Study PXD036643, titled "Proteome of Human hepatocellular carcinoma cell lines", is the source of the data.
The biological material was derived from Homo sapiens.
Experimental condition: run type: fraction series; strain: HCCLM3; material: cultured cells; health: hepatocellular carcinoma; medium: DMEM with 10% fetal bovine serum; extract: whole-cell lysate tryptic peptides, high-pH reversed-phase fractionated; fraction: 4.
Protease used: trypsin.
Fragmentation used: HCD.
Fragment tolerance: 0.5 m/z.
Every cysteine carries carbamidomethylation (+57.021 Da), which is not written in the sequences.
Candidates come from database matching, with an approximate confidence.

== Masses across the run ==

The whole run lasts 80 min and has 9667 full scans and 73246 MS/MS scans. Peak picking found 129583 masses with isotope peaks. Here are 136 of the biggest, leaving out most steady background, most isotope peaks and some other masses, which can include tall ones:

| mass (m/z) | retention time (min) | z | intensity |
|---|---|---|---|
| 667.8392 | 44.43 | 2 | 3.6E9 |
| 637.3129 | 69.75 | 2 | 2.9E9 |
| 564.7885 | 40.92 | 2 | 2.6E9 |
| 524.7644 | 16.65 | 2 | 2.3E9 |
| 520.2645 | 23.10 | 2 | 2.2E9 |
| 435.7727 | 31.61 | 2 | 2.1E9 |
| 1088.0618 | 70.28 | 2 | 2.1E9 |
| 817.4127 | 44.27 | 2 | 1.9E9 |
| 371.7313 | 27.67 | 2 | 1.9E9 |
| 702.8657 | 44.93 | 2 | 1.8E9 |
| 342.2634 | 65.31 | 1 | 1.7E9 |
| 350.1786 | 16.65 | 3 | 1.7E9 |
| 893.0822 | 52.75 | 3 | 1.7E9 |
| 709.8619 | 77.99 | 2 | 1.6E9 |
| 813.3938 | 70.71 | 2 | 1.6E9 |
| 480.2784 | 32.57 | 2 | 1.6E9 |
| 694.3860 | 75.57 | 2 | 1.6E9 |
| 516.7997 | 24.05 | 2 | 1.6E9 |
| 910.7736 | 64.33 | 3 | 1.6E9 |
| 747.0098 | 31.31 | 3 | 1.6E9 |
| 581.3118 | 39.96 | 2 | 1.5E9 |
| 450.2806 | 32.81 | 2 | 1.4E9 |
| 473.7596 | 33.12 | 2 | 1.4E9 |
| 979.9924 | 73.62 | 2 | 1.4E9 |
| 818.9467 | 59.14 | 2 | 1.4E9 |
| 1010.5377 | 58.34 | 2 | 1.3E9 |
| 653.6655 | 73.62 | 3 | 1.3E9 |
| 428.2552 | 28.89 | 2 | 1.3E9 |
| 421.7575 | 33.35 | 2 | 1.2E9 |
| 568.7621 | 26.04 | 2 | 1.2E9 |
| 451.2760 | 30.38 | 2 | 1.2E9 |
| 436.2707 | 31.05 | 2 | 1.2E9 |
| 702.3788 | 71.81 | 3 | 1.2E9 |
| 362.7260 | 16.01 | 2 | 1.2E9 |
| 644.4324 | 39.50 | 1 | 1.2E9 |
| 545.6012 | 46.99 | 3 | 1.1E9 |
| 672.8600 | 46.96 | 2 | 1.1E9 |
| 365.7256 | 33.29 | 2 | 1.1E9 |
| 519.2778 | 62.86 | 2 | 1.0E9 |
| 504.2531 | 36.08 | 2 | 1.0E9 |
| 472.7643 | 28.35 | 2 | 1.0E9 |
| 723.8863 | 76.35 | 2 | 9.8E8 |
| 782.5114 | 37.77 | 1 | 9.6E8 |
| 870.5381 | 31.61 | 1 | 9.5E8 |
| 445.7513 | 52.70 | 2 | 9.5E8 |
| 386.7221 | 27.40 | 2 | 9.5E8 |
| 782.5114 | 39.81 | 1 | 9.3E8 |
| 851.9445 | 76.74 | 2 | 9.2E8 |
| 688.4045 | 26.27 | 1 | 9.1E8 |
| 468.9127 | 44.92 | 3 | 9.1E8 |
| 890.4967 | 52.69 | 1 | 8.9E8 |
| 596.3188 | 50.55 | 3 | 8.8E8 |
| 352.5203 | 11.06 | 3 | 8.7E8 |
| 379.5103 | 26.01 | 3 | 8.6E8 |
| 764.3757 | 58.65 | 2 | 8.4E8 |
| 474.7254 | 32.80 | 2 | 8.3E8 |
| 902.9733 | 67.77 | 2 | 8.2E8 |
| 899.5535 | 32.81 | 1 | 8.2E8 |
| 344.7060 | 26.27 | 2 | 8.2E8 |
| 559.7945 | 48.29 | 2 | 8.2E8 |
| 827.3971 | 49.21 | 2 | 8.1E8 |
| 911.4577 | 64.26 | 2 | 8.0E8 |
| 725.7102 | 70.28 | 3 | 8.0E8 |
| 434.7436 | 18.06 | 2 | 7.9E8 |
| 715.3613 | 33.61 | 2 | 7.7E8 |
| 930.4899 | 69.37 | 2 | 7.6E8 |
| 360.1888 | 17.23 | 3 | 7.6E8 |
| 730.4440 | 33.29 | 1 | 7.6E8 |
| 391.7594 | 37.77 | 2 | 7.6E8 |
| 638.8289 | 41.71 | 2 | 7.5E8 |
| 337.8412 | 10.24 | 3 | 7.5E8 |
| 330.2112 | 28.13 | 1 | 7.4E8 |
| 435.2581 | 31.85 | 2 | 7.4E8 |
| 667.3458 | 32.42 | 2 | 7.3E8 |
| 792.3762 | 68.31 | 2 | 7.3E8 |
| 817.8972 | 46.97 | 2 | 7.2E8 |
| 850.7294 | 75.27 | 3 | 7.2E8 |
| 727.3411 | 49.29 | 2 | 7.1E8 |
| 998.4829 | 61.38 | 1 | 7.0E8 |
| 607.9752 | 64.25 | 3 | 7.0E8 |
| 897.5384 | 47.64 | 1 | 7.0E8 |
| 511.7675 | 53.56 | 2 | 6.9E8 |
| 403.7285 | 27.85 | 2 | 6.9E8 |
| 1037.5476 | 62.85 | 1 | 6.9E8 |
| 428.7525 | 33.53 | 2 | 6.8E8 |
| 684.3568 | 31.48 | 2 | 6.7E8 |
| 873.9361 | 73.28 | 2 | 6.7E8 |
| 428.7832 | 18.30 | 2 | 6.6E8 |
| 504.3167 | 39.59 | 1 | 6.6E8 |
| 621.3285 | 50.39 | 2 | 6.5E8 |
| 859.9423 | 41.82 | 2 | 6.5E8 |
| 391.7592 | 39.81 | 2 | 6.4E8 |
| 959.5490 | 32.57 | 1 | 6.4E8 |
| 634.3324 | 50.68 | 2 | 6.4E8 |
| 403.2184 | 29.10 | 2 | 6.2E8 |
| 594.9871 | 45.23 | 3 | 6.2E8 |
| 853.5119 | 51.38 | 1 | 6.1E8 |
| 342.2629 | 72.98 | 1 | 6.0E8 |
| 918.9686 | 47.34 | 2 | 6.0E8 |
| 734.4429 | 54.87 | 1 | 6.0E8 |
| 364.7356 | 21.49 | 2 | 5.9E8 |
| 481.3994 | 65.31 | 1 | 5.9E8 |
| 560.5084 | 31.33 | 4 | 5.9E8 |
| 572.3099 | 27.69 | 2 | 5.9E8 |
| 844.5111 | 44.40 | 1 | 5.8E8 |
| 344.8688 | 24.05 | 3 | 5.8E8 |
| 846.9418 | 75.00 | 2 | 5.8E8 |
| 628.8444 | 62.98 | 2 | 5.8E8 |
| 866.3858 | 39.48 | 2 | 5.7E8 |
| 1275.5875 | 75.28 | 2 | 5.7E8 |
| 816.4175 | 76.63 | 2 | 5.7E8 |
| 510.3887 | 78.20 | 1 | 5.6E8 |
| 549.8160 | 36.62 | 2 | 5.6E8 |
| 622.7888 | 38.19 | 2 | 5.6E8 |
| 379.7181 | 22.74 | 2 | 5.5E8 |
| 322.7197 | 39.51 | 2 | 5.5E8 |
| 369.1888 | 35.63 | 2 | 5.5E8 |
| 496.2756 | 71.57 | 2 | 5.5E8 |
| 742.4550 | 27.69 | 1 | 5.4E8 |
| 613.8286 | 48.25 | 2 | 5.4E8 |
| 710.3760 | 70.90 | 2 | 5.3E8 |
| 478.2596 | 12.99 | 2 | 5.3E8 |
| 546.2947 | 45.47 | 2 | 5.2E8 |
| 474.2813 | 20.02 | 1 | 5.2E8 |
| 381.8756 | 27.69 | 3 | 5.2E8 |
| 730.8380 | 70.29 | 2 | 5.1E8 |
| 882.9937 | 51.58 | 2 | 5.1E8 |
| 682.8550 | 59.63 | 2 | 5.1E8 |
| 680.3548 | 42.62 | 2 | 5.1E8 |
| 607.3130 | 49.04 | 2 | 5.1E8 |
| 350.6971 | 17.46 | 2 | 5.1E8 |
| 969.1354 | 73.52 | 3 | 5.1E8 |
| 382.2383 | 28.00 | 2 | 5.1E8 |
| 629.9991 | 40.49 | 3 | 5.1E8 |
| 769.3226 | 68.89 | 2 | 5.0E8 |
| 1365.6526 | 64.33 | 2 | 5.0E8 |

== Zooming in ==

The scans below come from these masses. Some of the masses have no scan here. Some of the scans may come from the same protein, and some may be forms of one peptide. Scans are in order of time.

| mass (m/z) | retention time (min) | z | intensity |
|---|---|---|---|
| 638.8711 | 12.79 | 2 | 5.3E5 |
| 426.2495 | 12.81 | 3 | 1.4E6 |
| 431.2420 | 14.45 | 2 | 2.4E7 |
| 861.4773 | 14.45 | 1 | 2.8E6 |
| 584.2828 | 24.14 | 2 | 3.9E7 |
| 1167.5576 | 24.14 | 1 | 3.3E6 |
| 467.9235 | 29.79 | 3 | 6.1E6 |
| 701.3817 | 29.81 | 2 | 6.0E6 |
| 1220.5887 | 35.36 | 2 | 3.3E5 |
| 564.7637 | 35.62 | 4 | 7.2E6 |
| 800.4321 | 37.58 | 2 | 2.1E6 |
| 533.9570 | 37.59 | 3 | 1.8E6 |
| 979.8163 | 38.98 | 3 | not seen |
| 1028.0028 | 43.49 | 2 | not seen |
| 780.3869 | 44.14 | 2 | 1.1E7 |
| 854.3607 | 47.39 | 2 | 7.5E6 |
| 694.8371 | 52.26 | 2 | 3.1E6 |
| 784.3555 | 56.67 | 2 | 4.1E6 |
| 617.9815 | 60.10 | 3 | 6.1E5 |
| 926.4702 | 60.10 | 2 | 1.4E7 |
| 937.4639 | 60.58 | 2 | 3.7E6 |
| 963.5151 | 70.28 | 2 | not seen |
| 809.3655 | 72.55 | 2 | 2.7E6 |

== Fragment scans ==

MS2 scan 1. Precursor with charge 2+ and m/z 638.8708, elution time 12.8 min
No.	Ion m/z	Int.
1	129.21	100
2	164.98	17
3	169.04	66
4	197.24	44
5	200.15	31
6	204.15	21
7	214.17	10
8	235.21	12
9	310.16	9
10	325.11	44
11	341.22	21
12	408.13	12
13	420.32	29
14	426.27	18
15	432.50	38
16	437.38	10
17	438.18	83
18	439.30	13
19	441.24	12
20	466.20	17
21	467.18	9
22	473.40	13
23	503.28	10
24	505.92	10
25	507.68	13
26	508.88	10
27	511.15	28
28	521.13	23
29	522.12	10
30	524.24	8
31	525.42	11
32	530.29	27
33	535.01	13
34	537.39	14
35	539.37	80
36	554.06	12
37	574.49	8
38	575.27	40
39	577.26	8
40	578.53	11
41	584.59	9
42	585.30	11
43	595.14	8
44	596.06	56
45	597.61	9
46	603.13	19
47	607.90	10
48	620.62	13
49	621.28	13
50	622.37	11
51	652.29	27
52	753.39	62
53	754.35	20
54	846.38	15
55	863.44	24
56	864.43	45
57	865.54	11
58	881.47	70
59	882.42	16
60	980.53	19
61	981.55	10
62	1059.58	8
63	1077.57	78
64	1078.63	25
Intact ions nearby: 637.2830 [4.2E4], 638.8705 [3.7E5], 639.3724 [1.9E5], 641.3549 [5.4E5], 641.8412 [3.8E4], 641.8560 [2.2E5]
Explained peaks: 204.15: y2 +GK | 341.22: y3 +H | 438.18: y4 +P | 539.37: y5 +T | 652.29: y6 +I | 753.39: y7 +T | 881.47: y8 +Q | 441.24: y8++ | 980.53: y9 +V | 1077.57: y10 +P | 200.15: b2 +AK | 524.24: b5 +PVQ | 863.44: y8-H2O | 864.43: y8-NH3 | 1059.58: y10-H2O | 420.32: y4-H2O or b8++ | 439.30: y4 13C | 754.35: y7 13C | 865.54: y8-NH3 13C | 882.42: y8 13C | 981.55: y9 13C | 1078.63: y10 13C
Top candidate: AKPVQTITPHGK
Conf.: 99%

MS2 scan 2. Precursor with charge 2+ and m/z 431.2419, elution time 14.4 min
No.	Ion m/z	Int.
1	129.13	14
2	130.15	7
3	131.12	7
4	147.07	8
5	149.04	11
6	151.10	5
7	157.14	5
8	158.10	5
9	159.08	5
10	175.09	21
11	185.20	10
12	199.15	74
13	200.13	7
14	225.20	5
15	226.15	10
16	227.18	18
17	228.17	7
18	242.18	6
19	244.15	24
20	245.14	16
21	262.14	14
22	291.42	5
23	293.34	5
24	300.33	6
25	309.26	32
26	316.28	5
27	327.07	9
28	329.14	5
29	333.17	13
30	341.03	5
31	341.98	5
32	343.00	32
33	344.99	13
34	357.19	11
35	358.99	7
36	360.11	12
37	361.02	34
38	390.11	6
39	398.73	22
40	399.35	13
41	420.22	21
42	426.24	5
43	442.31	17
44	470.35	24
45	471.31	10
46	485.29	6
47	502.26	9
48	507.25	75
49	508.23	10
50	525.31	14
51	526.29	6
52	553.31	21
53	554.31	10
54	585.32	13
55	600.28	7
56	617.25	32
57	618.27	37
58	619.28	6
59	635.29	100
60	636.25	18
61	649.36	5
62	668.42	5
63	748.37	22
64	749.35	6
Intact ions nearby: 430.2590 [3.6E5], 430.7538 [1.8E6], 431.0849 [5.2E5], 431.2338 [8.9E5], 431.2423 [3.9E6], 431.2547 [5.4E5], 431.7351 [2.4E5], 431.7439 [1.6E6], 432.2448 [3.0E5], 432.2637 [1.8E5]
Explained peaks: 175.09: y1 +R | 262.14: y2 +S | 333.17: y3 +A | 420.22: y4 +S | 507.25: y5 +S | 635.29: y6 +Q | 748.37: y7 +L | 227.18: b2 +LL | 442.31: b4 +QS | 600.28: b6 +SA | 157.14: y1-H2O | 158.10: y1-NH3 | 244.15: y2-H2O | 618.27: y6-NH3 | 199.15: a2 | 508.23: y5 13C | 619.28: y6-NH3 13C | 636.25: y6 13C | 749.35: y7 13C
Top candidate: LLQSSASR
Conf.: 99%

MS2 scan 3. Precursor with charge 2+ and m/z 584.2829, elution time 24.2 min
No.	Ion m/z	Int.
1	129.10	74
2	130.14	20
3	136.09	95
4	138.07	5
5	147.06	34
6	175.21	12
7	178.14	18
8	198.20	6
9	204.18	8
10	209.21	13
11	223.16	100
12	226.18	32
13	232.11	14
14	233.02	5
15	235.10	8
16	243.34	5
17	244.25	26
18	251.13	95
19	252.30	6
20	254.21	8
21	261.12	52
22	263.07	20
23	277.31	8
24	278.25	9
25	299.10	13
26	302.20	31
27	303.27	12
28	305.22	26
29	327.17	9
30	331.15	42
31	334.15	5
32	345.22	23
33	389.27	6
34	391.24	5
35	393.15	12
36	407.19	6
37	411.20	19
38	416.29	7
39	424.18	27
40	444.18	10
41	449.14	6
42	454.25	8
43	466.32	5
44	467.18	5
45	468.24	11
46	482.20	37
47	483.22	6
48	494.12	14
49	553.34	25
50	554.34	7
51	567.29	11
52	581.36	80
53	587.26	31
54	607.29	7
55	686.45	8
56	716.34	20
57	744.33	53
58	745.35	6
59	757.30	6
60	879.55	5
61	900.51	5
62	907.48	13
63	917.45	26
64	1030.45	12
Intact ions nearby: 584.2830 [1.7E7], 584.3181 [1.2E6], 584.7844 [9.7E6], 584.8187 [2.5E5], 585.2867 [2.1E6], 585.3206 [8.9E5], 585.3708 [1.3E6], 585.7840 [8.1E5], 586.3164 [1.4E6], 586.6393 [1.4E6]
Explained peaks: 147.06: y1 +K | 261.12: y2 +N | 424.18: y3 +Y | 587.26: y4 +Y | 686.45: y5 +V | 757.30: y6 +A | 917.45: y7 +C | 1030.45: y8 +L | 251.13: b2 +HL | 411.20: b3 +C | 482.20: b4 +A | 581.36: b5 +V | 744.33: b6 +Y | 907.48: b7 +Y | 129.10: y1-H2O | 407.19: y3-NH3 | 393.15: b3-H2O | 223.16: a2 | 716.34: a6 | 136.09: imm(Y) | 483.22: b4 13C | 745.35: b6 13C
Top candidate: HLCAVYYNK
Conf.: 99%

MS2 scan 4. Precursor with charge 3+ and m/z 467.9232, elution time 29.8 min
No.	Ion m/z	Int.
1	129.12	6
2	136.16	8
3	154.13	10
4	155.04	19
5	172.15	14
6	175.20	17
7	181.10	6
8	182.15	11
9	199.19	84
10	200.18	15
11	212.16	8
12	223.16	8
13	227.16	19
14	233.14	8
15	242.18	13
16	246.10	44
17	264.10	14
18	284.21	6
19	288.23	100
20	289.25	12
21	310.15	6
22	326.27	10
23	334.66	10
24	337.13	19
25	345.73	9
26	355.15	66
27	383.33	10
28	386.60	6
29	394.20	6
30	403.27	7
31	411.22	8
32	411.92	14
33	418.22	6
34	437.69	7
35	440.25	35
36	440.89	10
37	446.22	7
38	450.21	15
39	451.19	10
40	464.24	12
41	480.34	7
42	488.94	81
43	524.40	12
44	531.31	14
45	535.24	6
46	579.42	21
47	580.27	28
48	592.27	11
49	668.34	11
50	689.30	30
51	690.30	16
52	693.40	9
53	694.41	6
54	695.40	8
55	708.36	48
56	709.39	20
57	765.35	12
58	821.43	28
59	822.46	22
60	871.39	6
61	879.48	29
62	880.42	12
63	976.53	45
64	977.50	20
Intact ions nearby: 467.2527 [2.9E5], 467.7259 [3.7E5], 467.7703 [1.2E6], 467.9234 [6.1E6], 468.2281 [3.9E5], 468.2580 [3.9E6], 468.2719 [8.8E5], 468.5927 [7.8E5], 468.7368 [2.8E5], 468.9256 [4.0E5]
Explained peaks: 175.20: y1 +R | 288.23: y2 +L | 403.27: y3 +D | 531.31: y4 +Q | 668.34: y5 +H | 334.66: y5++ | 765.35: y6 +P | 383.33: y6++ | 411.92: y7++ +G | 879.48: y8 +G | 440.25: y8++ | 976.53: y9 +P | 488.94: y9++ | 524.40: y10++ +A | 227.16: b2 +LL | 355.15: b3 +Q | 871.39: b9 | 579.42: y11-H2O++ | 310.15: b7-H2O++ | 199.19: a2 | 880.42: y8 13C | 977.50: y9 13C
Top candidate: LLQAPGGPHQDLR
Conf.: 99%

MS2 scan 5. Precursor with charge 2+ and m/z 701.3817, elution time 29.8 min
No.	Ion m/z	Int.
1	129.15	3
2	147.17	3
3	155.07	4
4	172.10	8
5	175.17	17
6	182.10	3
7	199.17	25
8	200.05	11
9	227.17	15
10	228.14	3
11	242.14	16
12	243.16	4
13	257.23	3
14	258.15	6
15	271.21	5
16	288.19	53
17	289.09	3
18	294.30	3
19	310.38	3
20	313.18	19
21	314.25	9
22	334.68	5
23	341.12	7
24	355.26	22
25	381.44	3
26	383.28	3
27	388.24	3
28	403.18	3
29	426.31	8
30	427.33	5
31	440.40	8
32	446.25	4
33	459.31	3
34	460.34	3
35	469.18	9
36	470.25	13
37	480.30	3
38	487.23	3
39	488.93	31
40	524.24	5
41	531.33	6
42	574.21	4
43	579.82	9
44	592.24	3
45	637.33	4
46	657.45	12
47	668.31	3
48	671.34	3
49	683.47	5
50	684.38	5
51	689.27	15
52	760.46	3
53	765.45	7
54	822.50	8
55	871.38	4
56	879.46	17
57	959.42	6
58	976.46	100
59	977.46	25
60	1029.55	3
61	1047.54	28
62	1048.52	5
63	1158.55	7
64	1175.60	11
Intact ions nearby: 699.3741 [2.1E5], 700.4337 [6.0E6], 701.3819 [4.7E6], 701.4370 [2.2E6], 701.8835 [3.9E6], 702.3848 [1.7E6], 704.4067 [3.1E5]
Same neutral mass as scan 4, at another charge and at about the same time. Shared peaks include scan 4's y5, y6, y6++, y8, y8++, y9, y9++ and y10++.
Explained peaks: 175.17: y1 +R | 288.19: y2 +L | 403.18: y3 +D | 531.33: y4 +Q | 668.31: y5 +H | 765.45: y6 +P | 383.28: y6++ | 822.50: y7 +G | 879.46: y8 +G | 440.40: y8++ | 976.46: y9 +P | 488.93: y9++ | 1047.54: y10 +A | 524.24: y10++ | 1175.60: y11 +Q | 227.17: b2 +LL | 355.26: b3 +Q | 426.31: b4 +A | 637.33: b7 +PGG | 871.38: b9 +PH | 271.21: y2-NH3 | 959.42: y9-NH3 | 1029.55: y10-H2O | 1158.55: y11-NH3 | 199.17: a2 | 977.46: y9 13C | 1048.52: y10 13C
Top candidate: LLQAPGGPHQDLR
Conf.: 99%

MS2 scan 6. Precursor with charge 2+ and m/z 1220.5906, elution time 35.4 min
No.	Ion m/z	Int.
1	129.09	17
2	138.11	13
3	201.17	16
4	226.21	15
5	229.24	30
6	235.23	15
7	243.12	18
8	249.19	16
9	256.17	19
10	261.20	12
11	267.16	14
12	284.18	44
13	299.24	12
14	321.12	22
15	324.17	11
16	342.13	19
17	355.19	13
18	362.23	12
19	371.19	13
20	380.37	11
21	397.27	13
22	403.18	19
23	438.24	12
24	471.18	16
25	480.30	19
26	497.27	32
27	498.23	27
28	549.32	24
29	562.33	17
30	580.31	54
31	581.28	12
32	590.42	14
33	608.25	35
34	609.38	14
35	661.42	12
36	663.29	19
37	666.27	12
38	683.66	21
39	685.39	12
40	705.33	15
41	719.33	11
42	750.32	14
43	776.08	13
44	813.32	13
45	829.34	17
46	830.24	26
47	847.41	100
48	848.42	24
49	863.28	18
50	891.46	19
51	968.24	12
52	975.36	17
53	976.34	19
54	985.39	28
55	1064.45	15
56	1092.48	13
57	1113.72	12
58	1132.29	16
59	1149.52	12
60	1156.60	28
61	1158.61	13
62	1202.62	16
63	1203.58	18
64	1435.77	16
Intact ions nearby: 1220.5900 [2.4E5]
Explained peaks: 261.20: y2 +NK | 549.32: y4 +CQ | 663.29: y5 +N | 750.32: y6 +S | 847.41: y7 +P | 975.36: y8 +K | 1149.52: y10 +SS | 1435.77: y13 +TAN | 229.24: b2 +EV | 342.13: b3 +L | 471.18: b4 +E | 608.25: b5 +H | 705.33: b6 +P | 891.46: b7 +W | 129.09: y1-H2O | 243.12: y2-H2O | 371.19: y3-H2O | 829.34: y7-H2O | 324.17: b3-H2O | 1158.61: b10-H2O | 201.17: a2 | 580.31: a5 | 609.38: b5 13C | 848.42: y7 13C
Top candidate: EVLEHPWITANSSKPSNCQNK as its M+1 isotope
Conf.: 99%

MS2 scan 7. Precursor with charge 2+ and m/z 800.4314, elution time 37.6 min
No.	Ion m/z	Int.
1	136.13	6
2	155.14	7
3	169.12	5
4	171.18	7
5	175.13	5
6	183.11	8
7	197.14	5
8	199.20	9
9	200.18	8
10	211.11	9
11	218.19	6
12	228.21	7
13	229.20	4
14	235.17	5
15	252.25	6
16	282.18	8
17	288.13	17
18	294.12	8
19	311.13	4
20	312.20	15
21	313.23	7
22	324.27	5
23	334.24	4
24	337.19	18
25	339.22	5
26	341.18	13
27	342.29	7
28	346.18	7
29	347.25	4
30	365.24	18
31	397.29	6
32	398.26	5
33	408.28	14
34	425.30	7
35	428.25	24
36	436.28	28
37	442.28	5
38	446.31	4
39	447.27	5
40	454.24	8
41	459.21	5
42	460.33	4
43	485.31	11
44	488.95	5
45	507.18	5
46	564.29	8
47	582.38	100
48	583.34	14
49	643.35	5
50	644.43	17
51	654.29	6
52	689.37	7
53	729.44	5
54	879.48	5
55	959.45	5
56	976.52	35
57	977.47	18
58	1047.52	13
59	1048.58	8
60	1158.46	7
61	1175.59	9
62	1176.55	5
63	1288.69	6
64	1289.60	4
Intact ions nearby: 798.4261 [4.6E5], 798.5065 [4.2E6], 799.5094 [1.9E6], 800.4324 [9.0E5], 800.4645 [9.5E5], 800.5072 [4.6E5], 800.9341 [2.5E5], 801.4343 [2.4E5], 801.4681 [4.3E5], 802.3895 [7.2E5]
Against scan 5, this peptide measures about 198.10 Da heavier. Recurring here: scan 5's y1, y2, y8, y9, y9++, y10 and y11. Shifted by that mass: that scan's b2 to 425.30 (b4 here).
Explained peaks: 175.13: y1 +R | 288.13: y2 +L | 879.48: y8 | 976.52: y9 +P | 488.95: y9++ | 1047.52: y10 +A | 1175.59: y11 +Q | 1288.69: y12 +L | 199.20: b2 +TP | 312.20: b3 +L | 425.30: b4 +L | 959.45: y9-NH3 | 294.12: b3-H2O | 408.28: b4-NH3 | 171.18: a2 | 397.29: a4 | 977.47: y9 13C | 1048.58: y10 13C | 1176.55: y11 13C | 1289.60: y12 13C
Top candidate: TPLLQAPGGPHQDLR
Conf.: 99%

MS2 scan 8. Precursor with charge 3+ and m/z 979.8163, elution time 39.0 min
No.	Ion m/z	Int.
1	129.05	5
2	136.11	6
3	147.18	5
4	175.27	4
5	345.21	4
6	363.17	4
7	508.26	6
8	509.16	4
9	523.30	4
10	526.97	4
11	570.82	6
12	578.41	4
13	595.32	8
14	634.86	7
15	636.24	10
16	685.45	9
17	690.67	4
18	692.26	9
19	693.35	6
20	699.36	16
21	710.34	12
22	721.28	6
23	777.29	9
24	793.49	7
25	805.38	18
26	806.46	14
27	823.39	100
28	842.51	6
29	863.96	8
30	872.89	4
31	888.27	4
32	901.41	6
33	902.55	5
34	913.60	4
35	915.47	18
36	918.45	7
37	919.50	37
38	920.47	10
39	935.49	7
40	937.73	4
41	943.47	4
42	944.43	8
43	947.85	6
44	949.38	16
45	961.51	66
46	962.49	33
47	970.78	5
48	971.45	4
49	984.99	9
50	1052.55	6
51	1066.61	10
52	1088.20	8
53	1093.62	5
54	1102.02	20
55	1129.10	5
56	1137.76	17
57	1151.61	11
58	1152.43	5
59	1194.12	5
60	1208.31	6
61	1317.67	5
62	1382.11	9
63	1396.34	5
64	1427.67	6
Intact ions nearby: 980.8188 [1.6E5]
Explained peaks: 147.18: y1 +K | 363.17: y3 +SE | 523.30: y4 +C | 636.24: y5 +I | 1427.67: y12 | 634.86: b12++ | 699.36: b13++ +E | 863.96: b16++ +ISE | 984.99: b18++ +NQ | 1066.61: b19++ +Y | 1102.02: b20++ +A | 1151.61: b21++ +V | 1208.31: b22++ +I | 1396.34: b25++ +CSE | 345.21: y3-H2O | 1382.11: y25-H2O++ | 578.41: b5-H2O | 949.38: b9-NH3 | 136.11: imm(Y)
Top candidate: RRPVSVSPSSSQEISENQYAVICSEK
Conf.: 99%

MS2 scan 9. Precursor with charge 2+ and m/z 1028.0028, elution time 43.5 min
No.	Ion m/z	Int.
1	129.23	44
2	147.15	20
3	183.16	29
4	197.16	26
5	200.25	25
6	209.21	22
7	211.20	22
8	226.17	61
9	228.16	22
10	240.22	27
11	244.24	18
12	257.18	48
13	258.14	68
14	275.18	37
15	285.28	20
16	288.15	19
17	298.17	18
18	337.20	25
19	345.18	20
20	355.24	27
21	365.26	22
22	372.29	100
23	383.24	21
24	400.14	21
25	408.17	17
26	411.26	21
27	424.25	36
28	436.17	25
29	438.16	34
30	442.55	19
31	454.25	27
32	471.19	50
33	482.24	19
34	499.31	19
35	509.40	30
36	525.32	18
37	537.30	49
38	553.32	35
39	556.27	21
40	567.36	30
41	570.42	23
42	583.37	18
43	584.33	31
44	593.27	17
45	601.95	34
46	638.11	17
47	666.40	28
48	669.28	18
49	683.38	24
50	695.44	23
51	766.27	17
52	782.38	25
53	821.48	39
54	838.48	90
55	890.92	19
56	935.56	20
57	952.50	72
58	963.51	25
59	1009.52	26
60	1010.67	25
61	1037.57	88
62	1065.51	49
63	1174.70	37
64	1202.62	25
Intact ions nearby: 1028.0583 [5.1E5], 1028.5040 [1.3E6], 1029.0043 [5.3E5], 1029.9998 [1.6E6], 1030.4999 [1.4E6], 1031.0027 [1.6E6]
Explained peaks: 147.15: y1 +K | 275.18: y2 +Q | 553.32: y4 +YD | 782.38: y6 +ND | 228.16: b2 +RA | 424.25: b4 +PV | 537.30: b5 +I | 838.48: b7 +WD | 952.50: b8 +N | 1065.51: b9 +I | 1202.62: b10 +H | 601.95: b10++ | 890.92: b15++ | 257.18: y2-H2O | 258.14: y2-NH3 | 211.20: b2-NH3 | 821.48: b7-NH3 | 935.56: b8-NH3 | 200.25: a2 | 509.40: a5 | 695.44: a6 | 129.23: a1 or y1-H2O
Top candidate: RAPVIWDNIHANDYDQK
Conf.: 99%

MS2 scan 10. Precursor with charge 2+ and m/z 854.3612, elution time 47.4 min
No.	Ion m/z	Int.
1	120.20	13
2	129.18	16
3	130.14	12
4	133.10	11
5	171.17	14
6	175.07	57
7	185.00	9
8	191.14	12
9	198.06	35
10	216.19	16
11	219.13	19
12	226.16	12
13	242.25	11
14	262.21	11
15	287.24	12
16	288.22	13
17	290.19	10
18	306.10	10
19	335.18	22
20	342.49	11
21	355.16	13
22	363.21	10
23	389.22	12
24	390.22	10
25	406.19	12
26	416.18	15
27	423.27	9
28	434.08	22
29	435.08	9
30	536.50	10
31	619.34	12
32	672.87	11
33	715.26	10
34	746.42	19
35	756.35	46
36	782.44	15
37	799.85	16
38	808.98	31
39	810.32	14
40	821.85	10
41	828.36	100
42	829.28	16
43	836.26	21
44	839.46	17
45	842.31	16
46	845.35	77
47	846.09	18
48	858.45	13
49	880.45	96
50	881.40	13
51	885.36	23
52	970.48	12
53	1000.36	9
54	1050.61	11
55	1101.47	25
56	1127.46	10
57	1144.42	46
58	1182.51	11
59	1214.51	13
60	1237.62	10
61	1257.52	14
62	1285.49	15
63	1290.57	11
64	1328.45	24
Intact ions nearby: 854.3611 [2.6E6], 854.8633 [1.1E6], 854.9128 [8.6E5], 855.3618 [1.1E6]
Explained peaks: 175.07: y1 +R | 262.21: y2 +S | 880.45: y7 | 782.44: y14++ | 216.19: b3 +GSA | 363.21: b4 +F | 434.08: b5 +A | 828.36: b9 | 885.36: b10 +G | 1000.36: y8-NH3 | 1144.42: y10-NH3 | 1257.52: y11-NH3 | 1328.45: y12-NH3 | 198.06: b3-H2O | 416.18: b5-H2O | 810.32: b9-H2O | 335.18: a4 | 406.19: a5 | 845.35: p-H2O++ | 120.20: imm(F) | 829.28: b9 13C | 881.40: y7 13C
Top candidate: GSAFAIGSDGLCCQSR with a sodium ion in place of a proton (+21.982 Da); the site is not settled
Conf.: 90%

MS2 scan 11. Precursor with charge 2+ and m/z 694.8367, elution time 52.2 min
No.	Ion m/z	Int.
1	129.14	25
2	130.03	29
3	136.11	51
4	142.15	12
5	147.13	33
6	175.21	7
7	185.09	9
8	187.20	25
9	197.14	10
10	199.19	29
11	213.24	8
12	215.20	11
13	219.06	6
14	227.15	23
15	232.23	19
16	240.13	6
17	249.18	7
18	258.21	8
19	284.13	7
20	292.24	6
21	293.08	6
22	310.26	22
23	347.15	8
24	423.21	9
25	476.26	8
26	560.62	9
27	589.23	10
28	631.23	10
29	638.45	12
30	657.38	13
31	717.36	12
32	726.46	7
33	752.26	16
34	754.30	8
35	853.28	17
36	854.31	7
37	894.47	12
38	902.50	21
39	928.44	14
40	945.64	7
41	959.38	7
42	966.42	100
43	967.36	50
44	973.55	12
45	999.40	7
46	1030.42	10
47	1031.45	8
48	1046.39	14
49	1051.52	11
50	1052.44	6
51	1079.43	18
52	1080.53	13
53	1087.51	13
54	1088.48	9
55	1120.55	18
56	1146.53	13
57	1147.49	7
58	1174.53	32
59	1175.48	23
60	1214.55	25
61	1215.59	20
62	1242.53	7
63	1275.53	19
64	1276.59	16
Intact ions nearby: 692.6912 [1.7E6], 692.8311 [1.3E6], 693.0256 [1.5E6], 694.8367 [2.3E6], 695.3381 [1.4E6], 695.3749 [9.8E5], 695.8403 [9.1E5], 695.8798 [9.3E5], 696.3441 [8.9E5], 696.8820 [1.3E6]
Explained peaks: 147.13: y1 +K | 310.26: y2 +Y | 423.21: y3 +L | 657.38: y5 +PD(+21.98) | 1030.42: y8 +PFE | 1087.51: y9 +G | 1174.53: y10 +S | 1275.53: y11 +T | 638.45: y11++ | 215.20: b2 +IT | 966.42: b9 | 1079.43: b10 +L | 1242.53: b11 +Y | 129.14: y1-H2O | 130.03: y1-NH3 | 292.24: y2-H2O | 293.08: y2-NH3 | 197.14: b2-H2O | 284.13: b3-H2O | 187.20: a2 | 1051.52: a10 | 1214.55: a11 | 136.11: imm(Y) | 967.36: b9 13C | 1080.53: b10 13C | 1088.48: y9 13C | 1175.48: y10 13C | 1276.59: y11 13C
Top candidate: ITSGPFEPDLYK plus a sodium ion in place of a proton (+21.982 Da), site not determined
Conf.: 90%

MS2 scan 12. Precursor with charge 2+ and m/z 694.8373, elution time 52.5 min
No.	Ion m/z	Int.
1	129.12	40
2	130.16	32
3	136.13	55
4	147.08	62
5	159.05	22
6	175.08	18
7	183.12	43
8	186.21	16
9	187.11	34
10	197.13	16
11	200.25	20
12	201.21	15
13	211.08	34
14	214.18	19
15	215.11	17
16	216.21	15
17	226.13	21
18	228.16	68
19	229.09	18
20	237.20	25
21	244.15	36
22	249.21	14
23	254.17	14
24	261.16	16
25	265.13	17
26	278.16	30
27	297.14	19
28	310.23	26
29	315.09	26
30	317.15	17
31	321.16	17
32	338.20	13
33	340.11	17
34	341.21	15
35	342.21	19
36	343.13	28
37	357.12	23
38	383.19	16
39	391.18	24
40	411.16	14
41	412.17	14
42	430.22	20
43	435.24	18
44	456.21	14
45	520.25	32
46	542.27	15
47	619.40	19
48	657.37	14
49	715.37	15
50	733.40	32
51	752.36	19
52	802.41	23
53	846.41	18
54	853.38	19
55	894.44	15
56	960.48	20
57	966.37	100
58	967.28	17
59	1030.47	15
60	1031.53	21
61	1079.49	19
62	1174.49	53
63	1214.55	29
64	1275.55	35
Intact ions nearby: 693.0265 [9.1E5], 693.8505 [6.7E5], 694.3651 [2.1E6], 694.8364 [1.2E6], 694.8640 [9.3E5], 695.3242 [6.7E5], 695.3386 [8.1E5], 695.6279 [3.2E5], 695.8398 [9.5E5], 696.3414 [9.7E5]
Same precursor as scan 11 and at about the same time. Shared peaks include that scan's b9, b10, y1, y2, y5, y8, y10 and y11.
Explained peaks: 147.08: y1 +K | 310.23: y2 +Y | 657.37: y5 +PD(+21.98)L | 1030.47: y8 +PFE | 1174.49: y10 +SG | 1275.55: y11 +T | 215.11: b2 +IT | 456.21: b5 +SGP | 966.37: b9 | 1079.49: b10 +L | 129.12: y1-H2O | 542.27: y4-H2O | 197.13: b2-H2O | 187.11: a2 | 1214.55: a11 | 136.13: imm(Y) | 967.28: b9 13C
Top candidate: ITSGPFEPDLYK and a sodium ion in place of a proton (+21.982 Da), position not fixed by the fragments
Conf.: 90%

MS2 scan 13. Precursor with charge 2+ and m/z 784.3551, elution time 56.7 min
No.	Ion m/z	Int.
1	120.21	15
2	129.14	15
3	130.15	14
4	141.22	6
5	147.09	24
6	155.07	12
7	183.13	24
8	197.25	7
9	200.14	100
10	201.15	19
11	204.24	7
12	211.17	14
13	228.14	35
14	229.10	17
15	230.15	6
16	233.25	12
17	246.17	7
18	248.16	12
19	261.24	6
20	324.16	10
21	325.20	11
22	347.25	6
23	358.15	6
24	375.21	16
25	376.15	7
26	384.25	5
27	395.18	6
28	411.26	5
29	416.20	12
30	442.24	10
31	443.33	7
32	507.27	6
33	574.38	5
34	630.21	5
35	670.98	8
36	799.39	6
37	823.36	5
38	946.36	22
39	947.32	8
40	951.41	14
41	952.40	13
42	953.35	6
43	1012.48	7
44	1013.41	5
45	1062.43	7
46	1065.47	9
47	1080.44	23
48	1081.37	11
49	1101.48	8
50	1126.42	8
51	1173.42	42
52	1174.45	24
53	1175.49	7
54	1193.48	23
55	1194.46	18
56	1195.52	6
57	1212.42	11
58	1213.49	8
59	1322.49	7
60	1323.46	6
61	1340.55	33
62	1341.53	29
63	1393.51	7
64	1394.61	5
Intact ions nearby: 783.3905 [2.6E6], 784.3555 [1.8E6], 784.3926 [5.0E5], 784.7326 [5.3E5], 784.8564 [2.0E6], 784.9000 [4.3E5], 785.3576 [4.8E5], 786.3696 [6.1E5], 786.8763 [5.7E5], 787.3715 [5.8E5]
Explained peaks: 147.09: y1 +K | 248.16: y2 +T | 395.18: y3 +F | 951.41: y8 | 1080.44: y9 +E | 1193.48: y10 +I | 1340.55: y11 +F | 670.98: y11++ | 228.14: b2 +NI | 375.21: b3 +F | 1173.42: b10 | 129.14: y1-H2O | 1062.43: y9-H2O | 1322.49: y11-H2O | 211.17: b2-NH3 | 358.15: b3-NH3 | 200.14: a2 | 347.25: a3 | 1393.51: a12 | 120.21: imm(F) | 1081.37: y9 13C | 1174.45: b10 13C | 1194.46: y10 13C | 1341.53: y11 13C
Top candidate: NIFIECTGTDFTK + a sodium ion in place of a proton (+21.982 Da) (site open)
Conf.: 90%

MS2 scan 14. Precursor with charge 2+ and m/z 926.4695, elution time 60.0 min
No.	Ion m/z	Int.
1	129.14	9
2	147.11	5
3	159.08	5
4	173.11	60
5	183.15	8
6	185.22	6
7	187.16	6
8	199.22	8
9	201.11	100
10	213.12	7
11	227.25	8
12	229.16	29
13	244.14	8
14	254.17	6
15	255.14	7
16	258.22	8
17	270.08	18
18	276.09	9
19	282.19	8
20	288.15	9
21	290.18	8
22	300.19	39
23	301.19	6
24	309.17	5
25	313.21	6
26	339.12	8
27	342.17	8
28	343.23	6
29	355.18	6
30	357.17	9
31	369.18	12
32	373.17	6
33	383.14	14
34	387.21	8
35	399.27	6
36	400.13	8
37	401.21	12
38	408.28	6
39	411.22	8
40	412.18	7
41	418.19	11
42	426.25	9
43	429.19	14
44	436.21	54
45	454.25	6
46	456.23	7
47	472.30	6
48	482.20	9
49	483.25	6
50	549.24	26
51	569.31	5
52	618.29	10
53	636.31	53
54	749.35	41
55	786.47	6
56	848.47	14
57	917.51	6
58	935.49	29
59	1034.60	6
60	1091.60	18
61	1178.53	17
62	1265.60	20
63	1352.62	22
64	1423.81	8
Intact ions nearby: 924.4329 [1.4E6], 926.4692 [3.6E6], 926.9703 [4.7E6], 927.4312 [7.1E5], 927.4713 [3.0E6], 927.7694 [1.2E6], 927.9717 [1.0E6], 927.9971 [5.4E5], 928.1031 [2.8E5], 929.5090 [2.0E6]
Explained peaks: 147.11: y1 +K | 276.09: y2 +E | 436.21: y3 +C | 549.24: y4 +L | 636.31: y5 +S | 749.35: y6 +L | 848.47: y7 +V | 935.49: y8 +S | 1034.60: y9 +V | 1091.60: y10 +G | 1178.53: y11 +S | 1265.60: y12 +S | 1352.62: y13 +S | 1423.81: y14 +A | 201.11: b2 +SL | 300.19: b3 +V | 429.19: b4 +E | 129.14: y1-H2O | 258.22: y2-H2O | 418.19: y3-H2O | 618.29: y5-H2O | 183.15: b2-H2O | 282.19: b3-H2O | 411.22: b4-H2O | 482.20: b5-H2O | 569.31: b6-H2O | 173.11: a2 | 401.21: a4 | 472.30: a5
Top candidate: SLVEASSSGVSVLSLCEK
Conf.: 99%

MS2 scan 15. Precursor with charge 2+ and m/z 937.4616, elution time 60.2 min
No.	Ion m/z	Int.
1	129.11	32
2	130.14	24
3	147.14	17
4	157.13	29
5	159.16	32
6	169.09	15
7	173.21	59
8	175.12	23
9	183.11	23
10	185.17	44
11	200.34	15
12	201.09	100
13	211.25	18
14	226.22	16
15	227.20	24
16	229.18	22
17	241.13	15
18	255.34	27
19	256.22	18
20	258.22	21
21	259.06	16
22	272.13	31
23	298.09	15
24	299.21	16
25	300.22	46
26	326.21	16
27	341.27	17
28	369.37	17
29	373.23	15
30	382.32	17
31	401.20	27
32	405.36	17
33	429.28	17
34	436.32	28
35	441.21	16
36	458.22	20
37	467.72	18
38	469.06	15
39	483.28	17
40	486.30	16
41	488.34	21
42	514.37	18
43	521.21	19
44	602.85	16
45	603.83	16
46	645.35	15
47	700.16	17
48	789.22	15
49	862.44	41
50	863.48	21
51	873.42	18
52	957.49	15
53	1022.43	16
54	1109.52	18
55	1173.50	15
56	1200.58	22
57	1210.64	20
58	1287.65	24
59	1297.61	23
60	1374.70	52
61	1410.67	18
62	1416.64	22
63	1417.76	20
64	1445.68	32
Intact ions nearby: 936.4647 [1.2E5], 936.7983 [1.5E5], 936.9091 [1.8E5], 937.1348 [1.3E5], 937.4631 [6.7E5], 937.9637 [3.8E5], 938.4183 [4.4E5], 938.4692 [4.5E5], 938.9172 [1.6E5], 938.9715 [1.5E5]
Compared with scan 14, this peptide measures about 21.98 Da heavier. Shared peaks include scan 14's b2, b3, b4 and y1. Moved by the same mass: that scan's y2 to 298.09, y3 to 458.22, y8 to 957.49, y11 to 1200.58, y12 to 1287.65.
Explained peaks: 147.14: y1 +K | 298.09: y2 +E(+21.98) | 458.22: y3 +C | 957.49: y8 | 1200.58: y11 +SGV | 1287.65: y12 +S | 1374.70: y13 +S | 1445.68: y14 +A | 201.09: b2 +SL | 300.22: b3 +V | 429.28: b4 +E | 1416.64: b15 | 129.11: y1-H2O | 441.21: y3-NH3 | 183.11: b2-H2O | 173.21: a2 | 272.13: a3 | 401.20: a4 | 1417.76: b15 13C
Top candidate: SLVEASSSGVSVLSLCEK plus a sodium ion in place of a proton (+21.982 Da), site not determined
Conf.: 90%

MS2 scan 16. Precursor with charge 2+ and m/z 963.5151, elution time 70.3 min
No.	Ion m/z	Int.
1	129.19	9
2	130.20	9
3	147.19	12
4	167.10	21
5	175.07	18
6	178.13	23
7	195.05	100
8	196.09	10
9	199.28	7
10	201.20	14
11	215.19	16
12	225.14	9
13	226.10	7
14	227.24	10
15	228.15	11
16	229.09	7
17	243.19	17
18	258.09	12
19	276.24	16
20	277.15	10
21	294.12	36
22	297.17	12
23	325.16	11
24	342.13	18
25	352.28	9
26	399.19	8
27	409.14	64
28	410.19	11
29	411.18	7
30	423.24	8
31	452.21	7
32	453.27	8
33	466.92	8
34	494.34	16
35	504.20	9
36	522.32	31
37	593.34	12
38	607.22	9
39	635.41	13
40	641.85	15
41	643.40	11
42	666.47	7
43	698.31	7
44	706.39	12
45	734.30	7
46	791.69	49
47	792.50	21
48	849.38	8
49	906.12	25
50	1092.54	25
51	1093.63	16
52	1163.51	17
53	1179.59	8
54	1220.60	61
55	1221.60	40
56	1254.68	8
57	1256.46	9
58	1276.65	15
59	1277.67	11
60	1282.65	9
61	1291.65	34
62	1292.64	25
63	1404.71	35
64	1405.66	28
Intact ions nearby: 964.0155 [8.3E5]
Explained peaks: 147.19: y1 +K | 1220.60: y11 | 1291.65: y12 +A | 1404.71: y13 +L | 195.05: b2 +GH | 294.12: b3 +V | 409.14: b4 +D | 522.32: b5 +I | 635.41: b6 +L | 706.39: b7 +A | 1282.65: b12 | 641.85: b12++ | 698.31: b13++ +L | 258.09: y2-H2O | 504.20: b5-H2O | 167.10: a2 | 1254.68: a12 | 276.24: y2 or b3-H2O | 410.19: b4 13C | 1221.60: y11 13C | 1292.64: y12 13C | 1405.66: y13 13C
Top candidate: GHVDILAPTVQELAALEK, carrying a sodium ion in place of a proton (+21.982 Da) at an undetermined site
Conf.: 90%

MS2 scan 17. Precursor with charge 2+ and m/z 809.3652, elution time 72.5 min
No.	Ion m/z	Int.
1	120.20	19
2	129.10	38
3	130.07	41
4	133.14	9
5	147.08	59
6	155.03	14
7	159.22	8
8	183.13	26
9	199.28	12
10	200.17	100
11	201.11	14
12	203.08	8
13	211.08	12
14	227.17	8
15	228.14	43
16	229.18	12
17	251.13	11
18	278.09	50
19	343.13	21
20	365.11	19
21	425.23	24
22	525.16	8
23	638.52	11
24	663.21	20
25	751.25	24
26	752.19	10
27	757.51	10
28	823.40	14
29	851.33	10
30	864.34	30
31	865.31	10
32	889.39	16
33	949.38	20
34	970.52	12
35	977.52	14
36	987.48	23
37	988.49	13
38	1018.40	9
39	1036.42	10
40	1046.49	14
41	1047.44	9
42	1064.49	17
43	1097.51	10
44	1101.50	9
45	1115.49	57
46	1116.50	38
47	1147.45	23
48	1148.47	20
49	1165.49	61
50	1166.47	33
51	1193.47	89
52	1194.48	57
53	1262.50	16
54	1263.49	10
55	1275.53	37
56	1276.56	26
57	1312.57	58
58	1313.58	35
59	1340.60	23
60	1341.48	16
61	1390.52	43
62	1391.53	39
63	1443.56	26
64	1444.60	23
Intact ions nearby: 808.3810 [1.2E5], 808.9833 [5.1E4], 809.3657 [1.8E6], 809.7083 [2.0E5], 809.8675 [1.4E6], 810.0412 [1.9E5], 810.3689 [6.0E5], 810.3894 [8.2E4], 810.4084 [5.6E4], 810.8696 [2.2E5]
Explained peaks: 147.08: y1 +K | 278.09: y2 +M | 425.23: y3 +F | 1018.40: y8 | 1115.49: y9 +P | 1275.53: y10 +C | 638.52: y10++ | 1390.52: y11 +D | 228.14: b2 +NL | 343.13: b3 +D | 751.25: b6 +CPE(+21.98) | 864.34: b7 +L | 977.52: b8 +I | 1064.49: b9 +S | 1193.47: b10 +E | 1340.60: b11 +F | 129.10: y1-H2O | 130.07: y1-NH3 | 1097.51: y9-H2O | 211.08: b2-NH3 | 1046.49: b9-H2O | 200.17: a2 | 949.38: a8 | 1036.42: a9 | 1443.56: a12 | 120.20: imm(F) | 752.19: b6 13C | 865.31: b7 13C | 1116.50: y9 13C | 1194.48: b10 13C | 1276.56: y10 13C | 1341.48: b11 13C | 1391.53: y11 13C
Top candidate: NLDCPELISEFMK with a sodium ion in place of a proton (+21.982 Da) (unlocalised)
Conf.: 90%

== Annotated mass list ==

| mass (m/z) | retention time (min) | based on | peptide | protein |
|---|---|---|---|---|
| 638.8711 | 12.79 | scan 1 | AKPVQTITPHGK | STXBP5 |
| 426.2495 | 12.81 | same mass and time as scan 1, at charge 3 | AKPVQTITPHGK | STXBP5 |
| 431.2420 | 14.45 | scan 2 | LLQSSASR | PA2G4 |
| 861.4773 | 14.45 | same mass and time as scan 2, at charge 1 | LLQSSASR | PA2G4 |
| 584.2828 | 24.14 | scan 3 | HLCAVYYNK | FARSB |
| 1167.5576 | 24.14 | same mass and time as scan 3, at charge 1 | HLCAVYYNK | FARSB |
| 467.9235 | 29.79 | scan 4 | LLQAPGGPHQDLR | TCIRG1 |
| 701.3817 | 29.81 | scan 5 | LLQAPGGPHQDLR | TCIRG1 |
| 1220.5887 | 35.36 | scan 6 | EVLEHPWITANSSKPSNCQNK as its M+1 isotope | AURKA |
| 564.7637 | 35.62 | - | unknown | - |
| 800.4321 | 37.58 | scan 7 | TPLLQAPGGPHQDLR | TCIRG1 |
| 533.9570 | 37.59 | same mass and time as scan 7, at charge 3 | TPLLQAPGGPHQDLR | TCIRG1 |
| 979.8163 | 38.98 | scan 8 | RRPVSVSPSSSQEISENQYAVICSEK | STXBP5 |
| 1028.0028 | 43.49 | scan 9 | RAPVIWDNIHANDYDQK | OGA |
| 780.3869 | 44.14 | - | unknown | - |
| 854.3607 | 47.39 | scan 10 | GSAFAIGSDGLCCQSR, carrying a sodium ion in place of a proton (+21.982 Da) at an undetermined site | DDX1 |
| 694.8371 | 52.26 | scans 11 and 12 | ITSGPFEPDLYK with a sodium ion in place of a proton (+21.982 Da); the site is not settled | PA2G4 |
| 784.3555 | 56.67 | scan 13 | NIFIECTGTDFTK plus a sodium ion in place of a proton (+21.982 Da), site not determined | FARSB |
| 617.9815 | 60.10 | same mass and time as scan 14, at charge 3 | SLVEASSSGVSVLSLCEK | PA2G4 |
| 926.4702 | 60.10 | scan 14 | SLVEASSSGVSVLSLCEK | PA2G4 |
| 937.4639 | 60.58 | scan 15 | SLVEASSSGVSVLSLCEK with a sodium ion in place of a proton (+21.982 Da); the site is not settled | PA2G4 |
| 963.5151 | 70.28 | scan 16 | GHVDILAPTVQELAALEK and a sodium ion in place of a proton (+21.982 Da), position not fixed by the fragments | DDX1 |
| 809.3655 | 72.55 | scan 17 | NLDCPELISEFMK and a sodium ion in place of a proton (+21.982 Da), position not fixed by the fragments | CBX5 |

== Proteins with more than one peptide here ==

- Scans 1 and 8: 2 peptides of Syntaxin-binding protein 5 (STXBP5, Q5T5C0). These scans cover residues 270-281 and 896-921 of its 1151 residues.
- Scans 2, 11, 12, 14 and 15: 3 peptides of Proliferation-associated protein 2G4 (PA2G4, Q9UQ80). These scans cover residues 34-51, 333-344 and 357-364 of its 394 residues.
- Scans 3 and 13: 2 peptides of Phenylalanine--tRNA ligase beta subunit (FARSB, Q9NSD9). These scans cover residues 250-262 and 496-504 of its 589 residues.
- Scans 4, 5 and 7: 2 peptides of V-type proton ATPase 116 kDa subunit a 3 (TCIRG1, Q13488). These scans cover residues 152-166 of its 830 residues.
- Scans 10 and 16: 2 peptides of ATP-dependent RNA helicase DDX1 (DDX1, Q92499). These scans cover residues 99-114 and 703-720 of its 740 residues.